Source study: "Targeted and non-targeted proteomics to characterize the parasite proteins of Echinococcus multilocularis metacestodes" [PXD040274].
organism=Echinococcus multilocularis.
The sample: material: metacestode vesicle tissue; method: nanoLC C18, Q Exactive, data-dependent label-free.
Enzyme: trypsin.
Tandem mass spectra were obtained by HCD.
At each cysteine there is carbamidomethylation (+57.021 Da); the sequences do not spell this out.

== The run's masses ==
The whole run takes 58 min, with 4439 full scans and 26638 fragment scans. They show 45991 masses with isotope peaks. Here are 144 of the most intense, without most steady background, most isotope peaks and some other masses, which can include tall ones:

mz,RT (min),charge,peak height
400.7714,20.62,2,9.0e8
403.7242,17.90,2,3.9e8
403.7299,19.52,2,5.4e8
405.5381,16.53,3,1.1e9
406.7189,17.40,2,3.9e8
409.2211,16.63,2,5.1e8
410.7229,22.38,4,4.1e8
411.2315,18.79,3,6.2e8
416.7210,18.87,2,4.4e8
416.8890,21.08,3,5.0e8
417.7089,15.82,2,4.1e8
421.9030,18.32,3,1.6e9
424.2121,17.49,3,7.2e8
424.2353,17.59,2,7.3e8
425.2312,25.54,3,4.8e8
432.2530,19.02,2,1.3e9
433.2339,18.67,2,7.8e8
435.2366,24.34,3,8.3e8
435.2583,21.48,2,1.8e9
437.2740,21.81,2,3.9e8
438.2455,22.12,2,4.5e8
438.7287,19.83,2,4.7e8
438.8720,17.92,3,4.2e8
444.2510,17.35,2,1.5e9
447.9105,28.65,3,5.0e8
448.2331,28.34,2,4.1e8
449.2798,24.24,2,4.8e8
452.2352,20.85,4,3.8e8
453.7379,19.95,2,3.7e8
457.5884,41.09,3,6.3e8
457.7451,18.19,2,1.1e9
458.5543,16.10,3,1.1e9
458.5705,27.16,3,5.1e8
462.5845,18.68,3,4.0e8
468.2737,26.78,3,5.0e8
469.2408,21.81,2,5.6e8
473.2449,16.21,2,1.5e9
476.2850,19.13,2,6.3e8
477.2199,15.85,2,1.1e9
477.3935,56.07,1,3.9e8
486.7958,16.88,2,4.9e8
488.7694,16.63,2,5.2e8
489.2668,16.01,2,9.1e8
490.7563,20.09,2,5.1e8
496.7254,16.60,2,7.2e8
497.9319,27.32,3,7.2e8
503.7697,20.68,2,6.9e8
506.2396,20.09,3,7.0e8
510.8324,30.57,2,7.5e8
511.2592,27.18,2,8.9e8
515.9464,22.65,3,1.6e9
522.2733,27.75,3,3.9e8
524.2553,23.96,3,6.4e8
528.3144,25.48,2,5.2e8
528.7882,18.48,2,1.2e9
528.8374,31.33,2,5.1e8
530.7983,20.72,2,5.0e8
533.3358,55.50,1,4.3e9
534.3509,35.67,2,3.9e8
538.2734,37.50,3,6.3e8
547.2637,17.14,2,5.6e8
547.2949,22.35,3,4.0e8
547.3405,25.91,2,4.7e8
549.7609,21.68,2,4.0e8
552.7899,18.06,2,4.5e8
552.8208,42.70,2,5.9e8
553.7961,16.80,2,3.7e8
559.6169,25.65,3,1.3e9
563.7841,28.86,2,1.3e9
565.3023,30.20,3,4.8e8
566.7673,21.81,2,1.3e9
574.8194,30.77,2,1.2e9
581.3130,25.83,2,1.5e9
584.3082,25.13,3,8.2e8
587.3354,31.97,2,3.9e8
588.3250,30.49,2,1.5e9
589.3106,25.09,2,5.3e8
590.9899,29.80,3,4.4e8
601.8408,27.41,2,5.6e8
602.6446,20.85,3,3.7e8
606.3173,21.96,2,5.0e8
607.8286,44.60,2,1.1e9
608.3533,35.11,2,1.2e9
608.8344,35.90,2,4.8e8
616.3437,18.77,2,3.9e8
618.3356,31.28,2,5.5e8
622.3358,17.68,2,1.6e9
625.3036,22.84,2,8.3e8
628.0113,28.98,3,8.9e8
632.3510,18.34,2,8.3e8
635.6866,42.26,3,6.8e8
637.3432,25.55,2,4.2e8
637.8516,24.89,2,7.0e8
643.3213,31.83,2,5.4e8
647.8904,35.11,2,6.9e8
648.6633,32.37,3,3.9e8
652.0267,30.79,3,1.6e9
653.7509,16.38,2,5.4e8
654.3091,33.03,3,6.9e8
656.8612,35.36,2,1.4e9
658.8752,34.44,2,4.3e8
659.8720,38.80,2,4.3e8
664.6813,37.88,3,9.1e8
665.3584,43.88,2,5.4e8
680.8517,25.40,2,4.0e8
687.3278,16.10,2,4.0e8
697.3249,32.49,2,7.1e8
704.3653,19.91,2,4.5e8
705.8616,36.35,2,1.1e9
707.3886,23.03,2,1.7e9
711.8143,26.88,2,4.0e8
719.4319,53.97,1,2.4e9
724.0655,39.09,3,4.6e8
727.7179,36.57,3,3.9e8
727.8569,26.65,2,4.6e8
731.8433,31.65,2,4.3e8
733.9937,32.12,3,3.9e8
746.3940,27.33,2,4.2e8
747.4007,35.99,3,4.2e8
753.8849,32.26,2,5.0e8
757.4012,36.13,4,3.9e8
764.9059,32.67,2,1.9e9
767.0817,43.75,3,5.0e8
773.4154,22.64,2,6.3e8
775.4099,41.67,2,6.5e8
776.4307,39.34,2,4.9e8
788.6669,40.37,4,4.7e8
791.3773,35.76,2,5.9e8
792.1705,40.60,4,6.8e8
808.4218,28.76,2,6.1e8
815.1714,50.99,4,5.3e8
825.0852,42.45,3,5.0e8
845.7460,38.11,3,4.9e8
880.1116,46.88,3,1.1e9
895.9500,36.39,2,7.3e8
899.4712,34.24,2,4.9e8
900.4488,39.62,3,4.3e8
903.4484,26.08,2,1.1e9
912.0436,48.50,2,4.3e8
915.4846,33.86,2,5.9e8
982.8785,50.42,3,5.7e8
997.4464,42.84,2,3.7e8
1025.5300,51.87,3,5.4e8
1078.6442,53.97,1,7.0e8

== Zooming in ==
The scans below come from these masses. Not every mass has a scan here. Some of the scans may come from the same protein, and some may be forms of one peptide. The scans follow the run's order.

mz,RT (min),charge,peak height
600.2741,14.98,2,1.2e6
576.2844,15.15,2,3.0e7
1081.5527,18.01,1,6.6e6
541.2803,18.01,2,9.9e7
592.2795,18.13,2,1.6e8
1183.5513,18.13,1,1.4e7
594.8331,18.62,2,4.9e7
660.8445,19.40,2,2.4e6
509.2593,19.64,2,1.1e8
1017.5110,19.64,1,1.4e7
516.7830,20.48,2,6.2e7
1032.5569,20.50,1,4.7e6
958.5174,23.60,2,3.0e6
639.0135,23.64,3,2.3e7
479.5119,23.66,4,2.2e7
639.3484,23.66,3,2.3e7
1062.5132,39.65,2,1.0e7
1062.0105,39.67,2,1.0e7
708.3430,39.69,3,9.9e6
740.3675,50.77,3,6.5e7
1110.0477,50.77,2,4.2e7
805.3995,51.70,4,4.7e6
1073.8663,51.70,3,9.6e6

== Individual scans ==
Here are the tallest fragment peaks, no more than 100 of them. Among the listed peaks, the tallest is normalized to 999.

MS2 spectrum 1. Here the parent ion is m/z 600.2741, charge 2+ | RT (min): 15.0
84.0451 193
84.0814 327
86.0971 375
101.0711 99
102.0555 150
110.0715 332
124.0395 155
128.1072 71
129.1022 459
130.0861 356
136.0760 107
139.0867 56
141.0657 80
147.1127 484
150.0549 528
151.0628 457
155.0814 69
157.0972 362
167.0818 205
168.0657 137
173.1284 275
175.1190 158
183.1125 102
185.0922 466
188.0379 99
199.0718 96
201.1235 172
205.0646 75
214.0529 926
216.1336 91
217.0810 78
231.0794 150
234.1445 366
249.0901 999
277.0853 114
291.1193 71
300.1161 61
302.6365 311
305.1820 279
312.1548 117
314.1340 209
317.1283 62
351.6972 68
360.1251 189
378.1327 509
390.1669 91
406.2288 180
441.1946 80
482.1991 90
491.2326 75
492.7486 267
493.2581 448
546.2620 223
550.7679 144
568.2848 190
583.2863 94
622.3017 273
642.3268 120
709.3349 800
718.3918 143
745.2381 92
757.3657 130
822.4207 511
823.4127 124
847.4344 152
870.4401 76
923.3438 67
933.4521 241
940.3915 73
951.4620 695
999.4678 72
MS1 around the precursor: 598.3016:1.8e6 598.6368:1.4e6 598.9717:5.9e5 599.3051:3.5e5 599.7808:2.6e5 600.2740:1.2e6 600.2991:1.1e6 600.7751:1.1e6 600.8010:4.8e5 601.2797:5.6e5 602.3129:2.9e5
Assignments: 147.1127 y1, 234.1445 y2, 305.1820 y3, 406.2288 y4, 493.2581 y5, 622.3017 y6, 709.3349 y7, 822.4207 y8, 951.4620 y9, 249.0901 b2, 378.1327 b3, 129.1022 y1-H2O, 130.0861 y1-NH3, 216.1336 y2-H2O, 933.4521 y9-H2O, 185.0922 b2-CH4SO, 231.0794 b2-H2O, 314.1340 b3-CH4SO, 360.1251 b3-H2O, 173.1284 internal-LS-CO, 183.1125 internal-LS-H2O, 199.0718 internal-SE-H2O, 201.1235 internal-LS, 217.0810 internal-SE, 277.0853 internal-M[Oxidation]E, 390.1669 internal-M[Oxidation]EL, 84.0451 immonium E-H2O, 84.0814 immonium K-NH3, 86.0971 immonium L/I, 102.0555 immonium E
Best match: TM[Oxidation]ELSESTASK
Probability: 90%
Protein: Tropomyosin 2 (tpm2, B8ZWJ6)

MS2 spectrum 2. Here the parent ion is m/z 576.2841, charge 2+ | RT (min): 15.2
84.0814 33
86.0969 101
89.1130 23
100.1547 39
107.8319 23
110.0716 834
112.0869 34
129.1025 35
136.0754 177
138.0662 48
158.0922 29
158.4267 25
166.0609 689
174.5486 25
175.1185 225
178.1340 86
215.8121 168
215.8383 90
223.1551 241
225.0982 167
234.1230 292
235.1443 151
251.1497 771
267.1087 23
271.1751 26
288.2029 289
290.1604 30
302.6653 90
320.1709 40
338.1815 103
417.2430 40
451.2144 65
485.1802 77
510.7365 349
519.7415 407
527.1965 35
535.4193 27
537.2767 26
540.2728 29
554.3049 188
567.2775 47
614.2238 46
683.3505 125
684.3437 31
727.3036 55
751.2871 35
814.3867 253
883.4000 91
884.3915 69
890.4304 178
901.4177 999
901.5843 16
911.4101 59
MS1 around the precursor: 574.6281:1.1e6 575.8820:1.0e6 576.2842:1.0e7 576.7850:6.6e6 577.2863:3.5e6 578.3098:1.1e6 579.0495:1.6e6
Assignments: 175.1185 y1, 288.2029 y2, 417.2430 y3, 554.3049 y4, 683.3505 y5, 814.3867 y6, 901.4177 y7, 451.2144 y7++, 519.7415 y8++, 251.1497 b2, 338.1815 b3, 158.0922 y1-NH3, 271.1751 y2-NH3, 537.2767 y4-NH3, 883.4000 y7-H2O, 884.3915 y7-NH3, 510.7365 y8-H2O++, 320.1709 b3-H2O, 223.1551 a2, 567.2775 p-H2O++, 225.0982 internal-HS, 267.1087 internal-EH, 485.1802 internal-HSME, 86.0969 immonium L/I, 110.0716 immonium H, 112.0869 immonium R-NH3
Best match: IHSMEHELR
Probability: 99%
Protein: Tropomyosin 2 (tpm2, B8ZWJ6)

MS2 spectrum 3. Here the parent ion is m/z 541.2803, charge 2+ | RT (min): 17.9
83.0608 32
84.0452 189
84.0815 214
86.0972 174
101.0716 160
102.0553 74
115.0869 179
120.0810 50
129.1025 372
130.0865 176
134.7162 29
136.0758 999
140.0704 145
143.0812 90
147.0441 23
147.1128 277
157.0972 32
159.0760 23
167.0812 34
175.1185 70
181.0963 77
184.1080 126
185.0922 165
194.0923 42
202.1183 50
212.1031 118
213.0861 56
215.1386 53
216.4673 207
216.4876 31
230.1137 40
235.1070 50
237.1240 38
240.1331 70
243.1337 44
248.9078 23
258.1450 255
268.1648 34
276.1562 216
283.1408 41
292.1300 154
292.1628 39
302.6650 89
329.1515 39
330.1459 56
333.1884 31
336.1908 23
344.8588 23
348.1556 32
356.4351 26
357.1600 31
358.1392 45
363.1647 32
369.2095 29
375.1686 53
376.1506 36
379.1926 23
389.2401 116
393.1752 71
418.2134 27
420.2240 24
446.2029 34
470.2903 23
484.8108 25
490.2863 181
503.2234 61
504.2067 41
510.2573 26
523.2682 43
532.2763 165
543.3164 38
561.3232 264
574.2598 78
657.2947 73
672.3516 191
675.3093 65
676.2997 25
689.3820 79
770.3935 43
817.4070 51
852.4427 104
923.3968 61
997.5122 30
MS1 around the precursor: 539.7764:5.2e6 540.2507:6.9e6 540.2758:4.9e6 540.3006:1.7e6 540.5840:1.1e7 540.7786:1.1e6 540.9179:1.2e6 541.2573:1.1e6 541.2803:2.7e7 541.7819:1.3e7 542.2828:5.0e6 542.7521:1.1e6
Assignments: 147.1128 y1, 276.1562 y2, 389.2401 y3, 490.2863 y4, 561.3232 y5, 689.3820 y6, 852.4427 y7, 230.1137 b2, 393.1752 b3, 129.1025 y1-H2O, 130.0865 y1-NH3, 258.1450 y2-H2O, 543.3164 y5-H2O, 672.3516 y6-NH3, 336.1908 y6-H2O++, 418.2134 y7-NH3++, 212.1031 b2-H2O, 213.0861 b2-NH3, 375.1686 b3-H2O, 376.1506 b3-NH3, 503.2234 b4-H2O, 504.2067 b4-NH3, 574.2598 b5-H2O, 675.3093 b6-H2O, 676.2997 b6-NH3, 101.0716 a1, 202.1183 a2, 532.2763 p-H2O++, 215.1386 internal-TL, 243.1337 internal-LE, 292.1300 internal-YQ, 363.1647 internal-YQA, 84.0452 immonium E-H2O, 84.0815 immonium K-NH3, 86.0972 immonium L/I, 102.0553 immonium E, 136.0758 immonium Y
Best match: QTYQATLEK
Probability: 99%
Protein: Tropomyosin 2 (tpm2, B8ZWJ6)

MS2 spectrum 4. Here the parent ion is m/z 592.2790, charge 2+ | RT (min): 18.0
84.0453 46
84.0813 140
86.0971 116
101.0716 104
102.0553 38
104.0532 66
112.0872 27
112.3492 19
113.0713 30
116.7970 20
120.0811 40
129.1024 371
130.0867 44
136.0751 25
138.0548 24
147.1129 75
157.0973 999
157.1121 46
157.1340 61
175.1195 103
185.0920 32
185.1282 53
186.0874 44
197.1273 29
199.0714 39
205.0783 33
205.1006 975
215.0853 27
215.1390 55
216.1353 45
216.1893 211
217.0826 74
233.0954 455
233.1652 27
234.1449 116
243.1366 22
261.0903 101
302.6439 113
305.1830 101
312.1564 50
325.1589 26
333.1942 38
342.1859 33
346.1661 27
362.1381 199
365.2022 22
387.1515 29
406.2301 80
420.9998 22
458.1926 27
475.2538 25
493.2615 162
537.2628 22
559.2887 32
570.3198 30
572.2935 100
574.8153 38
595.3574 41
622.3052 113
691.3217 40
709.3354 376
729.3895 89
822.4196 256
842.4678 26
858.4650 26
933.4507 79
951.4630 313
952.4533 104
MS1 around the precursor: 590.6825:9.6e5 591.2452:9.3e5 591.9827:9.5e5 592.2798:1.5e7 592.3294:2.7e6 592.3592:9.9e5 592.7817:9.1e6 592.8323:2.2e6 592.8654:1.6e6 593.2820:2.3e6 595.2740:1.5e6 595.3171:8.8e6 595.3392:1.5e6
Relative to scan 1, this peptide measures about 15.99 Da lighter. Shared peaks include scan 1's y2, y3, y4, y5, y6, y7, y8 and y9. Moved by the same mass: scan 1's b2 to 233.0954, b3 to 362.1381.
Assignments: 147.1129 y1, 234.1449 y2, 305.1830 y3, 406.2301 y4, 493.2615 y5, 622.3052 y6, 709.3354 y7, 822.4196 y8, 951.4630 y9, 233.0954 b2, 362.1381 b3, 129.1024 y1-H2O, 130.0867 y1-NH3, 216.1353 y2-H2O, 475.2538 y5-H2O, 691.3217 y7-H2O, 346.1661 y7-H2O++, 933.4507 y9-H2O, 215.0853 b2-H2O, 205.1006 a2, 199.0714 internal-SE-H2O, 217.0826 internal-SE, 261.0903 internal-ME, 84.0453 immonium E-H2O, 84.0813 immonium K-NH3, 86.0971 immonium L/I, 102.0553 immonium E, 104.0532 immonium M
Best match: TMELSESTASK
Probability: 99%
Protein: Tropomyosin 2 (tpm2, B8ZWJ6)

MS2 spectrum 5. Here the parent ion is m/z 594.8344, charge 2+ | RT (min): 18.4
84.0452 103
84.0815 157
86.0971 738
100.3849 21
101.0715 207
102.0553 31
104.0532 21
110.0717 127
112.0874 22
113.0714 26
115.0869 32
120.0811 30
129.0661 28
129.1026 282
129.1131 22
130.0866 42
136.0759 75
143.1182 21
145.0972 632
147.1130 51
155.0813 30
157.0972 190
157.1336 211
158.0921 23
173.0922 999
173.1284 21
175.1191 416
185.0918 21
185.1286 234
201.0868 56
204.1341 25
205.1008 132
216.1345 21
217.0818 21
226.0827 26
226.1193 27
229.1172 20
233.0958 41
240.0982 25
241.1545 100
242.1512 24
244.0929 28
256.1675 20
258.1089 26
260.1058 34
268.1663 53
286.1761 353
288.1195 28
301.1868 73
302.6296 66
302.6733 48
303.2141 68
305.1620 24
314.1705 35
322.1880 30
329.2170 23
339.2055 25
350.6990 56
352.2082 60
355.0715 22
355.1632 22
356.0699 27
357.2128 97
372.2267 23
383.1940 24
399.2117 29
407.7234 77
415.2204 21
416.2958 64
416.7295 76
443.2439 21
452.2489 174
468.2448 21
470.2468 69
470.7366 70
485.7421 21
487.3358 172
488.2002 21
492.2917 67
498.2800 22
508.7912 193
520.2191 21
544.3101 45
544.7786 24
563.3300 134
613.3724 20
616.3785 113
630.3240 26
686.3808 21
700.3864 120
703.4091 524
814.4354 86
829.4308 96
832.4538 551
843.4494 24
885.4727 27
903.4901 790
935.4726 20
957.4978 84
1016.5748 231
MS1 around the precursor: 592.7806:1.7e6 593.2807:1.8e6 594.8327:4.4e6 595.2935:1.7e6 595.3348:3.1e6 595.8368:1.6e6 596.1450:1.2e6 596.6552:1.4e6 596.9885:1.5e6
Assignments: 175.1191 y1, 303.2141 y2, 416.2958 y3, 487.3358 y4, 616.3785 y5, 703.4091 y6, 352.2082 y6++, 832.4538 y7, 416.7295 y7++, 903.4901 y8, 452.2489 y8++, 1016.5748 y9, 508.7912 y9++, 544.3101 y10++, 173.0922 b2, 286.1761 b3, 357.2128 b4, 158.0921 y1-NH3, 686.3808 y6-NH3, 814.4354 y7-H2O, 407.7234 y7-H2O++, 885.4727 y8-H2O, 443.2439 y8-H2O++, 155.0813 b2-H2O, 268.1663 b3-H2O, 339.2055 b4-H2O, 468.2448 b5-H2O, 145.0972 a2, 329.2170 a4, 157.1336 internal-AL-CO, 185.1286 internal-AL, 201.0868 internal-AE, 217.0818 internal-ES, 256.1675 internal-ALA, 288.1195 internal-AES, 314.1705 internal-LAE, 84.0452 immonium E-H2O, 84.0815 immonium K-NH3, 86.0971 immonium L/I, 102.0553 immonium E, 112.0874 immonium R-NH3, 129.1131 immonium R
Best match: TALAESEALKR
Probability: 99%
Protein: Tropomyosin 2 (tpm2, B8ZWJ6)
Probably co-isolated: TMQEHAAVFR, 2+, precursor 595.29. Ions: 233.0958 b2, 322.1880 y2, 492.2917 y4, 563.3300 y5, 700.3864 y6, 829.4308 y7

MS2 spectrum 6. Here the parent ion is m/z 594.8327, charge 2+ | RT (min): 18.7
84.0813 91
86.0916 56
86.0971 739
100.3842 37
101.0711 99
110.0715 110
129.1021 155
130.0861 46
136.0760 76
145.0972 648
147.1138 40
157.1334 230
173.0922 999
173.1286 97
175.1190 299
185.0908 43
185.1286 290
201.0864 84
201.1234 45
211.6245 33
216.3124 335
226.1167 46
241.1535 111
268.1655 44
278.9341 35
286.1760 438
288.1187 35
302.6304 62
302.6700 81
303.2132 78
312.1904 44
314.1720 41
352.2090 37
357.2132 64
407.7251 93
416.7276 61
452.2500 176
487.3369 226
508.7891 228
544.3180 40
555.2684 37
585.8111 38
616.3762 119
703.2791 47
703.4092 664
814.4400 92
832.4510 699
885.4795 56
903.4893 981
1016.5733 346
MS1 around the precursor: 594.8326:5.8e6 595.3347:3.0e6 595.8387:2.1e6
Same precursor as scan 5 and at about the same time. The peaks in common include that scan's y6, y6++, y7, y7++, y8, y8++, y9 and y9++.
Assignments: 175.1190 y1, 303.2132 y2, 487.3369 y4, 616.3762 y5, 703.4092 y6, 352.2090 y6++, 832.4510 y7, 416.7276 y7++, 903.4893 y8, 452.2500 y8++, 1016.5733 y9, 508.7891 y9++, 173.0922 b2, 286.1760 b3, 357.2132 b4, 814.4400 y7-H2O, 407.7251 y7-H2O++, 885.4795 y8-H2O, 268.1655 b3-H2O, 145.0972 a2, 157.1334 internal-AL-CO, 185.1286 internal-AL, 201.0864 internal-AE, 288.1187 internal-AES, 314.1720 internal-LAE, 84.0813 immonium K-NH3, 86.0971 immonium L/I
Best match: TALAESEALKR
Probability: 99%
Protein: Tropomyosin 2 (tpm2, B8ZWJ6)

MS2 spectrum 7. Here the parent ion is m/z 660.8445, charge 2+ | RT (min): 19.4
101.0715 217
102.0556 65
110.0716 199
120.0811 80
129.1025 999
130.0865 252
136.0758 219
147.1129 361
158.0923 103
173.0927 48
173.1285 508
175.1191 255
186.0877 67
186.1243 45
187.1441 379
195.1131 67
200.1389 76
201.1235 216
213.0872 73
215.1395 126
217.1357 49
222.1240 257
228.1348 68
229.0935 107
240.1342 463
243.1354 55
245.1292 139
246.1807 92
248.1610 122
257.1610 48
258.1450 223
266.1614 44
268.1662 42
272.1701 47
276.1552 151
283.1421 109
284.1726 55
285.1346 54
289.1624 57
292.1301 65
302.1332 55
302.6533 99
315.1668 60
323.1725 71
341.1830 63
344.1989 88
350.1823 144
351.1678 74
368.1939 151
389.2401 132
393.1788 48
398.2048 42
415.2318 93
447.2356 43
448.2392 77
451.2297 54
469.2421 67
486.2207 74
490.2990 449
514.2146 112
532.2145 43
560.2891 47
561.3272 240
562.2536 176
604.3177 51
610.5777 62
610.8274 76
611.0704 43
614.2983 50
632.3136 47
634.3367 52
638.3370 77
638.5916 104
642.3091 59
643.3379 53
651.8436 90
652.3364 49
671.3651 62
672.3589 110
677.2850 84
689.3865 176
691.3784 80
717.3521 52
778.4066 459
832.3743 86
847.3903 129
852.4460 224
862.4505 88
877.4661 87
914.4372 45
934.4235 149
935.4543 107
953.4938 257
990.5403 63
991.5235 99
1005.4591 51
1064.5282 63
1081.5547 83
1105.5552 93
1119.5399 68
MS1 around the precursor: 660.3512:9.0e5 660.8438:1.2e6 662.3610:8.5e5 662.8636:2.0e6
Relative to scan 3, the neutral mass is about 239.13 Da heavier. Shared peaks include that scan's y1, y2, y3, y5, y6 and y7. Moved by the same mass: that scan's b2 to 469.2421 (b4 here), b3 to 632.3136 (b5 here).
Assignments: 147.1129 y1, 276.1552 y2, 389.2401 y3, 561.3272 y5, 689.3865 y6, 852.4460 y7, 953.4938 y8, 1081.5547 y9, 240.1342 b2, 368.1939 b3, 469.2421 b4, 632.3136 b5, 129.1025 y1-H2O, 130.0865 y1-NH3, 258.1450 y2-H2O, 671.3651 y6-H2O, 672.3589 y6-NH3, 1064.5282 y9-NH3, 222.1240 b2-H2O, 350.1823 b3-H2O, 351.1678 b3-NH3, 451.2297 b4-H2O, 614.2983 b5-H2O, 914.4372 b8-H2O, 651.8436 p-H2O++, 652.3364 p-NH3++, 393.1788 internal-QTY, 101.0715 immonium Q, 102.0556 immonium E, 136.0758 immonium Y
Best match: [Gln->pyro-Glu]-QKQTYQATLEK
Probability: 99%
Protein: Tropomyosin 2 (tpm2, B8ZWJ6)

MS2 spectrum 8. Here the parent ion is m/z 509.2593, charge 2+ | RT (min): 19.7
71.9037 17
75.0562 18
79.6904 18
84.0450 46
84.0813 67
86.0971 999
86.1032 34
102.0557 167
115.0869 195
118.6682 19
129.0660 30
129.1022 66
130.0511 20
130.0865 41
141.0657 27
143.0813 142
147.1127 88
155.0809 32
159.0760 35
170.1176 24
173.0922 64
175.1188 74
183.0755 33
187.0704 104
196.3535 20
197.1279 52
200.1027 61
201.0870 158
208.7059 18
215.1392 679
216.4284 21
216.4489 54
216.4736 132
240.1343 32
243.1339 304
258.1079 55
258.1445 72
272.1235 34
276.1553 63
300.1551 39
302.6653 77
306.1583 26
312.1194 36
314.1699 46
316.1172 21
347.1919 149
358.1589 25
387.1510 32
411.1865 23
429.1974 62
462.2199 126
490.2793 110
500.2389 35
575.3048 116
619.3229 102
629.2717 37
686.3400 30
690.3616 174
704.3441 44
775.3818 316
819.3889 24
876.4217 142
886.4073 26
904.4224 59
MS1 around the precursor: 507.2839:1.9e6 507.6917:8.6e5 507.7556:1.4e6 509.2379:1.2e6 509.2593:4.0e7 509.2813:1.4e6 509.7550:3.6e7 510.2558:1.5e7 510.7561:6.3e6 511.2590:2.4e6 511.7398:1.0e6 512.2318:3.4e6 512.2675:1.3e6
Assignments: 147.1127 y1, 276.1553 y2, 347.1919 y3, 462.2199 y4, 575.3048 y5, 704.3441 y6, 775.3818 y7, 904.4224 y8, 243.1339 b2, 314.1699 b3, 129.1022 y1-H2O, 130.0865 y1-NH3, 258.1445 y2-H2O, 686.3400 y6-H2O, 886.4073 y8-H2O, 215.1392 a2, 159.0760 internal-DA-CO, 173.0922 internal-EA-CO, 183.0755 internal-EA-H2O, 187.0704 internal-DA, 201.0870 internal-EA, 300.1551 internal-LDA, 358.1589 internal-ELD, 429.1974 internal-AELD, 84.0450 immonium E-H2O, 84.0813 immonium K-NH3, 86.0971 immonium L/I, 102.0557 immonium E
Best match: LEAELDAEK
Probability: 99%
Protein: Tropomyosin 2 (tpm2, B8ZWJ6)

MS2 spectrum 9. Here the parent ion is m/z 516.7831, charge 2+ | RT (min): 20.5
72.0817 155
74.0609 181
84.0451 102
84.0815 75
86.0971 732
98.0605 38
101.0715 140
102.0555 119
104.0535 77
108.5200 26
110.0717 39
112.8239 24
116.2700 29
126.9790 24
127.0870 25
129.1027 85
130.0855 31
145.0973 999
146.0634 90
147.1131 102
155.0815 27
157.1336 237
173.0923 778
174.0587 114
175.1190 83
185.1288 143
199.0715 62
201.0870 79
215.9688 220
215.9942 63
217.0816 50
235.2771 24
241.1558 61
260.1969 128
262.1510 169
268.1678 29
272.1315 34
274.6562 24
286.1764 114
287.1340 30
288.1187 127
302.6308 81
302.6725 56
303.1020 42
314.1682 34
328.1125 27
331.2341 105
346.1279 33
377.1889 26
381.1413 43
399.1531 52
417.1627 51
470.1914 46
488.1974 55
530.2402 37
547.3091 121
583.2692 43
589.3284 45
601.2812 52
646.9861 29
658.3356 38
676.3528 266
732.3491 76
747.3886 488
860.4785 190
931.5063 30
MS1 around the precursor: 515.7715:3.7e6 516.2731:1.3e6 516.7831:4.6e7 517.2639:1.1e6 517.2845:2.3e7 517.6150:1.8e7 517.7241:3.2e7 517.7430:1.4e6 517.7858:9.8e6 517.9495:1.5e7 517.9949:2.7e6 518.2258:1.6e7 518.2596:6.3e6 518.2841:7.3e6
Compared with scan 6, this peptide measures about 156.10 Da lighter. Recurring here: that scan's b2 and b3. Shifted by that mass: that scan's y2 to 147.1131 (y1 here), y4 to 331.2341 (y3 here), y6 to 547.3091 (y5 here), y7 to 676.3528 (y6 here), y8 to 747.3886 (y7 here).
Assignments: 147.1131 y1, 260.1969 y2, 331.2341 y3, 547.3091 y5, 676.3528 y6, 747.3886 y7, 860.4785 y8, 931.5063 y9, 173.0923 b2, 286.1764 b3, 129.1027 y1-H2O, 130.0855 y1-NH3, 658.3356 y6-H2O, 155.0815 b2-H2O, 268.1678 b3-H2O, 74.0609 a1, 145.0973 a2, 157.1336 internal-AL-CO, 185.1288 internal-AL, 199.0715 internal-ES-H2O, 201.0870 internal-AE, 217.0816 internal-ES, 288.1187 internal-AES, 328.1125 internal-ESE-H2O, 346.1279 internal-ESE, 417.1627 internal-AESE, 84.0451 immonium E-H2O, 84.0815 immonium K-NH3, 86.0971 immonium L/I, 102.0555 immonium E
Best match: TALAESEALK
Probability: 99%
Protein: Tropomyosin 2 (tpm2, B8ZWJ6)

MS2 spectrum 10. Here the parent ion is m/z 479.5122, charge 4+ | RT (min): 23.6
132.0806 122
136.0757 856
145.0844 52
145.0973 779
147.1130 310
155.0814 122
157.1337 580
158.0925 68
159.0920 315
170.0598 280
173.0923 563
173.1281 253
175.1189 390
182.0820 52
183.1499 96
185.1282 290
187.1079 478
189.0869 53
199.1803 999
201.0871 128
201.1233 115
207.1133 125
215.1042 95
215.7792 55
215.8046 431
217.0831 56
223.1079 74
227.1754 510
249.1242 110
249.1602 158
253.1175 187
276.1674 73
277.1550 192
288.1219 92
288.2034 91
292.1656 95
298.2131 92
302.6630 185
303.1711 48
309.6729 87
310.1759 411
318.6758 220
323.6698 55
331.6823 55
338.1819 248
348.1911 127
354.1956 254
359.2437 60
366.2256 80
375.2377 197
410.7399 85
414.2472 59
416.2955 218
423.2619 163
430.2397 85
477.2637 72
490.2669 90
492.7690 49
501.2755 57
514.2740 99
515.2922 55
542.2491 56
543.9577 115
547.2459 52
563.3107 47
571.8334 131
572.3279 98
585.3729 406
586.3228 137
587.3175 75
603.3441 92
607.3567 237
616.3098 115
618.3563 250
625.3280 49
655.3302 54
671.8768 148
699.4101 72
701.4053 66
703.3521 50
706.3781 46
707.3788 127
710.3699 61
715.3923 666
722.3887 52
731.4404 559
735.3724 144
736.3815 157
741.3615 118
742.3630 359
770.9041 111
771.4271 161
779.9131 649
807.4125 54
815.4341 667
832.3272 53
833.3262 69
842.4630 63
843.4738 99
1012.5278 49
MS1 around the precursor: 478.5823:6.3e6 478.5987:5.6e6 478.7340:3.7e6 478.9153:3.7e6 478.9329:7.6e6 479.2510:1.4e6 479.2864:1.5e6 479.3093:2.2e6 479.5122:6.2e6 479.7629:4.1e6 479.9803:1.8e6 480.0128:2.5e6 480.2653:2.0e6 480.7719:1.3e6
Relative to scan 5, this peptide measures about 726.37 Da heavier. Shared peaks include that scan's b2 and y1. Shifted by that mass, divided by the ion's charge: that scan's y6++ to 715.3923 (y12++ here), y7++ to 779.9131 (y13++ here), y8++ to 815.4341 (y14++ here).
Assignments: 175.1189 y1, 359.2437 y3, 515.2922 y8++, 571.8334 y9++, 607.3567 y10++, 671.8768 y11++, 715.3923 y12++, 477.2637 y12+++, 779.9131 y13++, 815.4341 y14++, 543.9577 y14+++, 173.0923 b2, 158.0925 y1-NH3, 770.9041 y13-H2O++, 155.0814 b2-H2O, 145.0973 a2, 288.1219 internal-AES
Best match: TALAESEALKRQEELAR
Probability: 99%
Protein: Tropomyosin 2 (tpm2, B8ZWJ6)

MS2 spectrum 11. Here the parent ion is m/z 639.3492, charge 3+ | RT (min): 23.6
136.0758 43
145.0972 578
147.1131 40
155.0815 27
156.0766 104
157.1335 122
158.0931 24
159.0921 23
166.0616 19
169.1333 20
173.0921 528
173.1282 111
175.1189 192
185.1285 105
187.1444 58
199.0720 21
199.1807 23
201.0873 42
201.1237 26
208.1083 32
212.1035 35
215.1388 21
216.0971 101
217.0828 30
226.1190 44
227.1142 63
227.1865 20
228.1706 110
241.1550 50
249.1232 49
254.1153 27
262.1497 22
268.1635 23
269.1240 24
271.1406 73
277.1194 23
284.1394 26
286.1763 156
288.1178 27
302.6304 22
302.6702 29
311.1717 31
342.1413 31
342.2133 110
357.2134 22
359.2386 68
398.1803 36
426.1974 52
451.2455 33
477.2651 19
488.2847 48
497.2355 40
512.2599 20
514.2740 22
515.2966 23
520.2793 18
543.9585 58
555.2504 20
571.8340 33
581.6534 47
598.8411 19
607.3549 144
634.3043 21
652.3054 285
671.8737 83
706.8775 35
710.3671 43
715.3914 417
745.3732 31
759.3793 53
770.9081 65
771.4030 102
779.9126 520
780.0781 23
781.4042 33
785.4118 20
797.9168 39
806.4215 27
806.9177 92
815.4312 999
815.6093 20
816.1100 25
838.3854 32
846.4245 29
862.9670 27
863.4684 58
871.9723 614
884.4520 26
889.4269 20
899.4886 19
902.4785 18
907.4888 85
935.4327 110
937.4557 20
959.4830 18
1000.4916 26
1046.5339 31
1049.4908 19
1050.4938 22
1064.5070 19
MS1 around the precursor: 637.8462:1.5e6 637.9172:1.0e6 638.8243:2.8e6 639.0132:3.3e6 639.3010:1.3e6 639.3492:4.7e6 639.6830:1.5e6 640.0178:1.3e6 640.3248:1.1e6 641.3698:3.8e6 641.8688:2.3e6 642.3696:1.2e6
Assignments: 175.1189 y1, 359.2386 y3, 488.2847 y4, 451.2455 y7++, 515.2966 y8++, 571.8340 y9++, 607.3549 y10++, 671.8737 y11++, 715.3914 y12++, 779.9126 y13++, 815.4312 y14++, 543.9585 y14+++, 871.9723 y15++, 581.6534 y15+++, 907.4888 y16++, 173.0921 b2, 286.1763 b3, 357.2134 b4, 158.0931 y1-NH3, 342.2133 y3-NH3, 884.4520 y7-NH3, 598.8411 y10-NH3++, 706.8775 y12-NH3++, 770.9081 y13-H2O++, 771.4030 y13-NH3++, 806.4215 y14-H2O++, 806.9177 y14-NH3++, 862.9670 y15-H2O++, 155.0815 b2-H2O, 268.1635 b3-H2O, 145.0972 a2, 157.1335 internal-AL-CO, 185.1285 internal-AL, 199.0720 internal-ES-H2O, 201.0873 internal-AE, 217.0828 internal-ES, 288.1178 internal-AES, 863.4684 y15-H2O++ 13C
Best match: TALAESEALKRQEELAR at M+1
Probability: 99%
Protein: Tropomyosin 2 (tpm2, B8ZWJ6)

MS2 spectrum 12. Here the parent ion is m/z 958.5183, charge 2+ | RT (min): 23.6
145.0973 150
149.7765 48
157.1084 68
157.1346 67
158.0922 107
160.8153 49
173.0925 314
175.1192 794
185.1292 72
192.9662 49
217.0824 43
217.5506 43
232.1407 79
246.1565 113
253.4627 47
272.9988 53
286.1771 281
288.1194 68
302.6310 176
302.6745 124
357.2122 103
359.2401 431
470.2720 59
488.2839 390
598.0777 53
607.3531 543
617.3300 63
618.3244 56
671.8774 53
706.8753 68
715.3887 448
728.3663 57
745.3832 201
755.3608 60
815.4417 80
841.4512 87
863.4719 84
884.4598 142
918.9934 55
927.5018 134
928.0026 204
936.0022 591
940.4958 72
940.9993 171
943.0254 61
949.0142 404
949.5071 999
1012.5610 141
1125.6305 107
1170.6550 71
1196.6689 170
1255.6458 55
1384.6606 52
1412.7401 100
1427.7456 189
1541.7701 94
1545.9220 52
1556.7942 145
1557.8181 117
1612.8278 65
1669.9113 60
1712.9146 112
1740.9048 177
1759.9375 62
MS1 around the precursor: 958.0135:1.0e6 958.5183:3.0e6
Assignments: 175.1192 y1, 246.1565 y2, 359.2401 y3, 488.2839 y4, 617.3300 y5, 745.3832 y6, 607.3531 y10++, 671.8774 y11++, 715.3887 y12++, 815.4417 y14++, 173.0925 b2, 286.1771 b3, 357.2122 b4, 1170.6550 b11, 1427.7456 b13, 1556.7942 b14, 1740.9048 b16, 157.1084 y1-H2O, 158.0922 y1-NH3, 470.2720 y4-H2O, 728.3663 y6-NH3, 884.4598 y7-NH3, 1012.5610 y8-NH3, 1125.6305 y9-NH3, 1196.6689 y10-NH3, 1412.7401 y12-NH3, 706.8753 y12-NH3++, 1541.7701 y13-NH3, 1612.8278 y14-NH3, 863.4719 y15-NH3++, 755.3608 b8-H2O, 145.0973 a2, 1712.9146 a16, 949.0142 p-H2O++, 949.5071 p-NH3++, 157.1346 internal-AL-CO, 185.1292 internal-AL, 217.0824 internal-ES, 288.1194 internal-AES
Best match: TALAESEALKRQEELAR at M+1
Probability: 99%
Protein: Tropomyosin 2 (tpm2, B8ZWJ6)

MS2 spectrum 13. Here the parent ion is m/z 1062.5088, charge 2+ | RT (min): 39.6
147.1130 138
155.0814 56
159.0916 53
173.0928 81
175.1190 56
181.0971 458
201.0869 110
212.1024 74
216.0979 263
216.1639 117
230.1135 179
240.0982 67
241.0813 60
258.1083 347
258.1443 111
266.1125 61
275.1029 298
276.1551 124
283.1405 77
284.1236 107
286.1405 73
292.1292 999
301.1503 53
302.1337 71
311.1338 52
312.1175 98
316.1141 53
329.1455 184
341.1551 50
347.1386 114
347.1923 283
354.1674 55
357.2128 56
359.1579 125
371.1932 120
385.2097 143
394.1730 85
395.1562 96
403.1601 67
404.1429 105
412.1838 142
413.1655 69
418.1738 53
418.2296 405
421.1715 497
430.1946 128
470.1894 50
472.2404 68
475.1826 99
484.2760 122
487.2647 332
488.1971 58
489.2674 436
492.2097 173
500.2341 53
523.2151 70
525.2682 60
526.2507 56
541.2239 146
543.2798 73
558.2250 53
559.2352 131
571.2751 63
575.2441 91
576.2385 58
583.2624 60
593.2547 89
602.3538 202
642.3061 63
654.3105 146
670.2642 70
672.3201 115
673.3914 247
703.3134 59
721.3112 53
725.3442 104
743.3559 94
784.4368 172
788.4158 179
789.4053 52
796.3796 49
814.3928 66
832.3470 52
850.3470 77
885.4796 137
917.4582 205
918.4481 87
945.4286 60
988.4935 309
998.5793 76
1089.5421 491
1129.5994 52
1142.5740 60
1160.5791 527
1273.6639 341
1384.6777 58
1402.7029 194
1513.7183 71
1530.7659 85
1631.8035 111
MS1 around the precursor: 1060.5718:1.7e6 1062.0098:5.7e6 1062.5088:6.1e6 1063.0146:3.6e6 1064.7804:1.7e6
Assignments: 147.1130 y1, 276.1551 y2, 347.1923 y3, 418.2296 y4, 489.2674 y5, 602.3538 y6, 673.3914 y7, 788.4158 y8, 917.4582 y9, 988.4935 y10, 1089.5421 y11, 1160.5791 y12, 1273.6639 y13, 1402.7029 y14, 1530.7659 y15, 1631.8035 y16, 292.1292 b2, 421.1715 b3, 492.2097 b4, 593.2547 b5, 721.3112 b6, 258.1443 y2-H2O, 472.2404 y5-NH3, 1142.5740 y12-H2O, 275.1029 b2-NH3, 403.1601 b3-H2O, 404.1429 b3-NH3, 475.1826 b4-NH3, 575.2441 b5-H2O, 832.3470 b7-H2O, 945.4286 b8-H2O, 155.0814 internal-AT-H2O, 173.0928 internal-AT, 201.0869 internal-EA, 212.1024 internal-TQ-H2O, 230.1135 internal-TQ, 240.0982 internal-QE-H2O, 258.1083 internal-QE, 283.1405 internal-ATQ-H2O, 284.1236 internal-EAT-H2O, 301.1503 internal-ATQ, 302.1337 internal-EAT, 311.1338 internal-QEA-H2O, 316.1141 internal-AED, 329.1455 internal-QEA, 357.2128 internal-LATA, 359.1579 internal-TQE, 371.1932 internal-QEL, 430.1946 internal-QEAT
Best match: YQEATQELATAEDALAAAEK at M+1
Probability: 99%
Protein: Tropomyosin 2 (tpm2, B8ZWJ6)

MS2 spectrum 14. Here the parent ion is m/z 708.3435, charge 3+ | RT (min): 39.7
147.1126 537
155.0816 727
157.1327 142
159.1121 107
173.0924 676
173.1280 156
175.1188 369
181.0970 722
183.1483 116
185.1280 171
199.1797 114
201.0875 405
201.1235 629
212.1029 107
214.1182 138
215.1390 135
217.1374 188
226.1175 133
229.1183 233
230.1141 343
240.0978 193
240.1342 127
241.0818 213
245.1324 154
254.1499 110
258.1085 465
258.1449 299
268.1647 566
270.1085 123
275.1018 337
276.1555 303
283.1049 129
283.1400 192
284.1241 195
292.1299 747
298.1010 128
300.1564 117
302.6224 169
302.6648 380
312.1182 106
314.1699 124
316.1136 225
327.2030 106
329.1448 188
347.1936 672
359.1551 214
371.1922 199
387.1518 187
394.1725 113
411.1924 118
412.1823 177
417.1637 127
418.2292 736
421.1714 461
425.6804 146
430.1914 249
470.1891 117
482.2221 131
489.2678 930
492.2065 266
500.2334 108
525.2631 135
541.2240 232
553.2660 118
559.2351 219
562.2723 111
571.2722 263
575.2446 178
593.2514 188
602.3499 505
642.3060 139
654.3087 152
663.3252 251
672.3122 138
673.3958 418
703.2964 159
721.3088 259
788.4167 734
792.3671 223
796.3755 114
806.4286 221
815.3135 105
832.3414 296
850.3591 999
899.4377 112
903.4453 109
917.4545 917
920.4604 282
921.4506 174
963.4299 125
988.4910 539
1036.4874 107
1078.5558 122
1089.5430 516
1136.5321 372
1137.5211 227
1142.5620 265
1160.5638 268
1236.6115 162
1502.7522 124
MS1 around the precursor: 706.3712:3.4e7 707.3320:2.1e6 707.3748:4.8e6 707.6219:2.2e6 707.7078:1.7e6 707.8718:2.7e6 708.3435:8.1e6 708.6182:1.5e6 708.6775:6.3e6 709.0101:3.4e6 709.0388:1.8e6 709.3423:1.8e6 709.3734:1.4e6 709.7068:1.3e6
Assignments: 147.1126 y1, 276.1555 y2, 347.1936 y3, 418.2292 y4, 489.2678 y5, 245.1324 y5++, 602.3499 y6, 673.3958 y7, 788.4167 y8, 917.4545 y9, 988.4910 y10, 1089.5430 y11, 1160.5638 y12, 292.1299 b2, 421.1714 b3, 492.2065 b4, 593.2514 b5, 721.3088 b6, 850.3591 b7, 963.4299 b8, 258.1449 y2-H2O, 899.4377 y9-H2O, 1142.5620 y12-H2O, 275.1018 b2-NH3, 575.2446 b5-H2O, 703.2964 b6-H2O, 832.3414 b7-H2O, 155.0816 internal-AT-H2O, 157.1327 internal-LA-CO, 173.0924 internal-AT, 185.1280 internal-LA, 201.0875 internal-EA, 212.1029 internal-TQ-H2O, 214.1182 internal-AAA, 230.1141 internal-TQ, 240.0978 internal-QE-H2O, 258.1085 internal-QE, 298.1010 internal-AED-H2O, 300.1564 internal-DAL, 314.1699 internal-ELA, 316.1136 internal-AED, 327.2030 internal-ALAA, 329.1448 internal-QEA, 359.1551 internal-TQE, 371.1922 internal-QEL, 387.1518 internal-AEDA, 417.1637 internal-TAED, 430.1914 internal-QEAT
Best match: YQEATQELATAEDALAAAEK
Probability: 99%
Protein: Tropomyosin 2 (tpm2, B8ZWJ6)
Probably co-isolated: VEQLGPHLFVGFPGLVTDKETVCQR, 4+, precursor 707.37. Ions: 175.1188 y1, 229.1183 b2, 562.2723 y4, 663.3252 y5, 792.3671 y6, 920.4604 y7, 1136.5321 y9, 1502.7522 y13

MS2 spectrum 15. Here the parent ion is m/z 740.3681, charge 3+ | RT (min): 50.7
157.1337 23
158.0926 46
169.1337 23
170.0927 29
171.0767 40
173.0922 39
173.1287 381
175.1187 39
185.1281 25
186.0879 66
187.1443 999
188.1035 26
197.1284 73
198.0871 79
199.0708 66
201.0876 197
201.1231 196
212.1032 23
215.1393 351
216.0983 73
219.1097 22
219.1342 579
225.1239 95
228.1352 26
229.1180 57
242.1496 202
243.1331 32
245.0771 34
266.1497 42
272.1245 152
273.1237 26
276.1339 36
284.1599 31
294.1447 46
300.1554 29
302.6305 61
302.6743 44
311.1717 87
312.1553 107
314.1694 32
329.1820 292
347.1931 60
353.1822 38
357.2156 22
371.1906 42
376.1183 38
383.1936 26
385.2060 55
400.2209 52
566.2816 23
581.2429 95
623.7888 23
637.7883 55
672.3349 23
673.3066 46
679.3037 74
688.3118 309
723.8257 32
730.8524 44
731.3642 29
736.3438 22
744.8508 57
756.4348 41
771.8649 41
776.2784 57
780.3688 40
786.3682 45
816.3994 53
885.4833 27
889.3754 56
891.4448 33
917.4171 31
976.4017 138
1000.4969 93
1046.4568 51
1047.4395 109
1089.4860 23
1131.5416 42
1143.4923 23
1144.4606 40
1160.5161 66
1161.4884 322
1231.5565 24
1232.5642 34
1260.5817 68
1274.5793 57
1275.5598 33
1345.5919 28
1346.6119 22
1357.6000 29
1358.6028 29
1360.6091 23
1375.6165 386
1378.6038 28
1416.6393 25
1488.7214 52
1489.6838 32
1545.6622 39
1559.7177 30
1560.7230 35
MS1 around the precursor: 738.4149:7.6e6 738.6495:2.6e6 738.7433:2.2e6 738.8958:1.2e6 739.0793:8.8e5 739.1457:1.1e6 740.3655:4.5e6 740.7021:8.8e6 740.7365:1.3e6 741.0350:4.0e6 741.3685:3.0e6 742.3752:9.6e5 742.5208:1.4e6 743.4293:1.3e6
Assignments: 219.1342 y2, 347.1931 y3, 215.1393 b2, 329.1820 b3, 400.2209 b4, 756.4348 b7, 885.4833 b8, 1000.4969 b9, 1131.5416 b10, 566.2816 b10++, 1260.5817 b11, 1375.6165 b12, 688.3118 b12++, 1488.7214 b13, 744.8508 b13++, 1559.7177 b14, 780.3688 b14++, 201.1231 y2-H2O, 197.1284 b2-H2O, 311.1717 b3-H2O, 312.1553 b3-NH3, 383.1936 b4-NH3, 1357.6000 b12-H2O, 1358.6028 b12-NH3, 679.3037 b12-H2O++, 736.3438 b13-NH3++, 771.8649 b14-NH3++, 187.1443 a2, 157.1337 internal-IA-CO, 158.0926 internal-NA-CO, 173.0922 internal-AE-CO, 185.1281 internal-IA, 186.0879 internal-NA, 188.1035 internal-QS-CO, 198.0871 internal-QS-H2O, 201.0876 internal-AE, 216.0983 internal-QS, 225.1239 internal-EL-H2O, 228.1352 internal-LN, 229.1180 internal-DI, 242.1496 internal-LQ, 243.1331 internal-EL, 245.0771 internal-ED, 272.1245 internal-AAE, 300.1554 internal-DIA, 314.1694 internal-AEL, 353.1822 internal-ELQ-H2O, 371.1906 internal-ELQ, 376.1183 internal-EDM, 385.2060 internal-IAAE, 1560.7230 b14 13C
Best match: TLNASLREDMEDIAAELQSI
Probability: 99%
Protein: Tropomyosin 2 (tpm2, B8ZWJ6)

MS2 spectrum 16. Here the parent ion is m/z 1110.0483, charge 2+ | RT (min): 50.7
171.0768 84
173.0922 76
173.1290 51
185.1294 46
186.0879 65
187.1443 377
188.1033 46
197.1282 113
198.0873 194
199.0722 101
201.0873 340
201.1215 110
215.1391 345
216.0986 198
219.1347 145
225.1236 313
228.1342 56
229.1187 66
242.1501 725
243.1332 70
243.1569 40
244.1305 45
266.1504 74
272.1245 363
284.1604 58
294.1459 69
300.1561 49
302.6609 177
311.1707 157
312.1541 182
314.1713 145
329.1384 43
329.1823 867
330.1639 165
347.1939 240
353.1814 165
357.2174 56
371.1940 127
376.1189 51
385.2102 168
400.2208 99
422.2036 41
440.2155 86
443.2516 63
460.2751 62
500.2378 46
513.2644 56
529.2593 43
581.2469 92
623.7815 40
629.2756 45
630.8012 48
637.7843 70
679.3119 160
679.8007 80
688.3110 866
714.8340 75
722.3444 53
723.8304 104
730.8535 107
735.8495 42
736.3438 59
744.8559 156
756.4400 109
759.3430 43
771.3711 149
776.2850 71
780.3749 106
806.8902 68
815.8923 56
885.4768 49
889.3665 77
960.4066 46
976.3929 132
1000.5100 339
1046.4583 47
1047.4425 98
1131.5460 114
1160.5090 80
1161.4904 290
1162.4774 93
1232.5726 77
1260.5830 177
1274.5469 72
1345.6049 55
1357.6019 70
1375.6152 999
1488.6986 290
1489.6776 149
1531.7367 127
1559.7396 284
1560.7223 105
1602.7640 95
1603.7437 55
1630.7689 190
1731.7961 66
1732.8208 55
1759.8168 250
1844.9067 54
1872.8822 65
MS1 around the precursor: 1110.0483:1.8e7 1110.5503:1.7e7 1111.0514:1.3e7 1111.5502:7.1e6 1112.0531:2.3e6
The same neutral mass as scan 15, in a different charge state and at about the same time. The peaks in common include scan 15's b12, b12++, b13, b13++, b14, b14++, y2 and y3.
Assignments: 219.1347 y2, 347.1939 y3, 460.2751 y4, 1732.8208 y15, 215.1391 b2, 329.1823 b3, 400.2208 b4, 756.4400 b7, 885.4768 b8, 1000.5100 b9, 1131.5460 b10, 1260.5830 b11, 630.8012 b11++, 1375.6152 b12, 688.3110 b12++, 1488.6986 b13, 744.8559 b13++, 1559.7396 b14, 780.3749 b14++, 1630.7689 b15, 815.8923 b15++, 1759.8168 b16, 1872.8822 b17, 201.1215 y2-H2O, 330.1639 y3-NH3, 443.2516 y4-NH3, 197.1282 b2-H2O, 311.1707 b3-H2O, 312.1541 b3-NH3, 1357.6019 b12-H2O, 679.3119 b12-H2O++, 679.8007 b12-NH3++, 735.8495 b13-H2O++, 736.3438 b13-NH3++, 771.3711 b14-H2O++, 806.8902 b15-H2O++, 187.1443 a2, 1531.7367 a14, 1844.9067 a17, 173.0922 internal-AE-CO, 185.1294 internal-IA, 186.0879 internal-NA, 188.1033 internal-QS-CO, 198.0873 internal-QS-H2O, 201.0873 internal-AE, 216.0986 internal-QS, 225.1236 internal-EL-H2O, 228.1342 internal-LN, 229.1187 internal-DI, 242.1501 internal-LQ, 243.1332 internal-EL, 272.1245 internal-AAE, 300.1561 internal-DIA, 314.1713 internal-AEL, 353.1814 internal-ELQ-H2O, 371.1940 internal-ELQ, 376.1189 internal-EDM, 385.2102 internal-IAAE
Best match: TLNASLREDMEDIAAELQSI
Probability: 99%
Protein: Tropomyosin 2 (tpm2, B8ZWJ6)

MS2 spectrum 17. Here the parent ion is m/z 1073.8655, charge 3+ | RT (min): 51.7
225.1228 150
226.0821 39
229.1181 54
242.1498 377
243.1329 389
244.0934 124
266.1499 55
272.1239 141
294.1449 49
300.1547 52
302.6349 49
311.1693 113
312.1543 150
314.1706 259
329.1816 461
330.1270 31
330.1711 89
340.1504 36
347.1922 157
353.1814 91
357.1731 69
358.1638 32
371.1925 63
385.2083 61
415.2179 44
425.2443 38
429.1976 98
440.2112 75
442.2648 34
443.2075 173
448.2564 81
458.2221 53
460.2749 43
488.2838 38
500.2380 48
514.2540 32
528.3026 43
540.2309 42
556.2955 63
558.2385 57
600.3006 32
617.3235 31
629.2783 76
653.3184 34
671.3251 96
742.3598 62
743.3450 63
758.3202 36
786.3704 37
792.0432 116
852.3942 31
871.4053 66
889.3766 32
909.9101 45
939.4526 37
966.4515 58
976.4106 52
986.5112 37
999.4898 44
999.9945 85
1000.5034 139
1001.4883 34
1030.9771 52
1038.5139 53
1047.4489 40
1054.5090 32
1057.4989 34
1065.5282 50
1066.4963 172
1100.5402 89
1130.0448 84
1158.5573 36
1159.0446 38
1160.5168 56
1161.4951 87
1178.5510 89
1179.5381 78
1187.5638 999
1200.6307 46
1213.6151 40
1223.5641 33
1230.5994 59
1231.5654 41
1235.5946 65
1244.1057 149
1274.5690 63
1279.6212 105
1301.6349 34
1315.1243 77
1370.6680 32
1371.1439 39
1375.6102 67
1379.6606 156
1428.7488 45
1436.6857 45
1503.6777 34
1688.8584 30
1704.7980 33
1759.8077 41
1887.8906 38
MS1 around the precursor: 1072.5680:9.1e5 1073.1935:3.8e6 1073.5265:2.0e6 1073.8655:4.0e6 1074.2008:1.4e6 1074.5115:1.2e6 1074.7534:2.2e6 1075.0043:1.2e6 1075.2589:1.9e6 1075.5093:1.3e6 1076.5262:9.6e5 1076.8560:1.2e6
Assignments: 347.1922 y3, 460.2749 y4, 243.1329 b2, 314.1706 b3, 443.2075 b4, 556.2955 b5, 671.3251 b6, 742.3598 b7, 871.4053 b8, 999.4898 b9, 1100.5402 b10, 1213.6151 b11, 999.9945 b18++, 1065.5282 b19++, 1130.0448 b20++, 1187.5638 b21++, 1244.1057 b22++, 1279.6212 b23++, 1315.1243 b24++, 1379.6606 b25++, 329.1816 y3-H2O, 330.1711 y3-NH3, 442.2648 y4-H2O, 225.1228 b2-H2O, 653.3184 b6-H2O, 1178.5510 b21-H2O++, 1235.5946 b22-NH3++, 1370.6680 b25-H2O++, 1371.1439 b25-NH3++, 415.2179 a4, 528.3026 a5, 229.1181 internal-LD, 242.1498 internal-LQ, 272.1239 internal-AAE, 300.1547 internal-LDA, 330.1270 internal-EAE, 353.1814 internal-ELQ-H2O, 371.1925 internal-ELQ, 385.2083 internal-IAAE, 429.1976 internal-AELD, 458.2221 internal-ELQS, 1000.5034 b18++ 13C
Best match: LEAELDAEKTLNASLREDMEDIAAELQSI at M+2
Probability: 99%
Protein: Tropomyosin 2 (tpm2, B8ZWJ6)

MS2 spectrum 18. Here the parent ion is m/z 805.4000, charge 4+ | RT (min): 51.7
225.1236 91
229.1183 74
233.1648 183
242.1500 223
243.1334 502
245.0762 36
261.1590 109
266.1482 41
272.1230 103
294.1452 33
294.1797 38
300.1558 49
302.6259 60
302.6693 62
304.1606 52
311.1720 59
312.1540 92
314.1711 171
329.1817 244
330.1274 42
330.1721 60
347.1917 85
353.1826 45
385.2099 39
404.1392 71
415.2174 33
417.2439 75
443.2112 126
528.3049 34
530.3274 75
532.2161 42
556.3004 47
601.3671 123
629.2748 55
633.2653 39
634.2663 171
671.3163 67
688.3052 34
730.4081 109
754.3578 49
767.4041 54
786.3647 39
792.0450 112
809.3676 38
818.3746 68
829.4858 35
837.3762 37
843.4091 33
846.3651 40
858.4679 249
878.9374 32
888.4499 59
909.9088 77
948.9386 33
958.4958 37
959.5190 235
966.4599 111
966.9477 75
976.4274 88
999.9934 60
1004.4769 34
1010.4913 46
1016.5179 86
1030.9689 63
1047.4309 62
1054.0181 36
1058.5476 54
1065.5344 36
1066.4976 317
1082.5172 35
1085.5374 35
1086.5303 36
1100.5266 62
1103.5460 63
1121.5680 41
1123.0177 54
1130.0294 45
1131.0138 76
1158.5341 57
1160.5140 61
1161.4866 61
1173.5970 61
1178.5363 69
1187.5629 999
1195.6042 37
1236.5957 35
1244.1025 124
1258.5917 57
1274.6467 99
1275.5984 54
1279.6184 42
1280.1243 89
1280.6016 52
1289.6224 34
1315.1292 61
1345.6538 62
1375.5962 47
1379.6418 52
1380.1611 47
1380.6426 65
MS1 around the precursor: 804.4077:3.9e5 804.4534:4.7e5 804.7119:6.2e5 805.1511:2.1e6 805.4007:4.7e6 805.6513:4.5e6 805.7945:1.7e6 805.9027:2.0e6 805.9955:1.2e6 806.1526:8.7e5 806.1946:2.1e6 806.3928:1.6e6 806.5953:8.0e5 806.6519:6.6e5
Assignments: 347.1917 y3, 959.5190 y9, 243.1334 b2, 314.1711 b3, 443.2112 b4, 556.3004 b5, 671.3163 b6, 1100.5266 b10, 999.9934 b18++, 1065.5344 b19++, 1130.0294 b20++, 1187.5629 b21++, 792.0450 b21+++, 1244.1025 b22++, 1279.6184 b23++, 1315.1292 b24++, 1379.6418 b25++, 329.1817 y3-H2O, 330.1721 y3-NH3, 225.1236 b2-H2O, 1082.5172 b10-H2O, 1195.6042 b11-H2O, 1178.5363 b21-H2O++, 415.2174 a4, 528.3049 a5, 272.1230 internal-AAE, 300.1558 internal-LDA, 330.1274 internal-EAE, 385.2099 internal-IAAE, 532.2161 internal-REDM, 1280.1243 b23++ 13C
Best match: LEAELDAEKTLNASLREDMEDIAAELQSI at M+1
Probability: 99%
Protein: Tropomyosin 2 (tpm2, B8ZWJ6)

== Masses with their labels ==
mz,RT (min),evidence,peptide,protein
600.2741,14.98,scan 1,TM[Oxidation]ELSESTASK,tpm2
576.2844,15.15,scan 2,IHSMEHELR,tpm2
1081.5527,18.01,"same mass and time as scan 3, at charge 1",QTYQATLEK,tpm2
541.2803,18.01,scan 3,QTYQATLEK,tpm2
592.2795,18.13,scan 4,TMELSESTASK,tpm2
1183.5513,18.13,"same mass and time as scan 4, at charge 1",TMELSESTASK,tpm2
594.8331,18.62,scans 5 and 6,TALAESEALKR,tpm2
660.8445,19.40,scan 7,[Gln->pyro-Glu]-QKQTYQATLEK,tpm2
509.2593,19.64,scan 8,LEAELDAEK,tpm2
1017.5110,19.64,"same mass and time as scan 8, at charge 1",LEAELDAEK,tpm2
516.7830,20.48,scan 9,TALAESEALK,tpm2
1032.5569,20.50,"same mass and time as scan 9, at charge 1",TALAESEALK,tpm2
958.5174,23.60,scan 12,TALAESEALKRQEELAR at M+1,tpm2
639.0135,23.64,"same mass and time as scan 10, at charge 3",TALAESEALKRQEELAR,tpm2
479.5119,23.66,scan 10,TALAESEALKRQEELAR,tpm2
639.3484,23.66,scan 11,TALAESEALKRQEELAR at M+1,tpm2
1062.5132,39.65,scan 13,YQEATQELATAEDALAAAEK at M+1,tpm2
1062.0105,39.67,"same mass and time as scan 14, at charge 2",YQEATQELATAEDALAAAEK,tpm2
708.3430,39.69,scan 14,YQEATQELATAEDALAAAEK,tpm2
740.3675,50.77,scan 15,TLNASLREDMEDIAAELQSI,tpm2
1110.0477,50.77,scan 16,TLNASLREDMEDIAAELQSI,tpm2
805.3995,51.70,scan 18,LEAELDAEKTLNASLREDMEDIAAELQSI at M+1,tpm2
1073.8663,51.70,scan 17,LEAELDAEKTLNASLREDMEDIAAELQSI at M+2,tpm2

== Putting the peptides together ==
- Scans 1, 2, 3, 4, 5, 6, 7, 8, 9, 10, 11, 12, 13, 14, 15, 16, 17 and 18: 11 peptides of Tropomyosin 2 (tpm2, B8ZWJ6). These scans cover residues 129-148, 157-165, 173-194 and 206-251 of its 251 residues.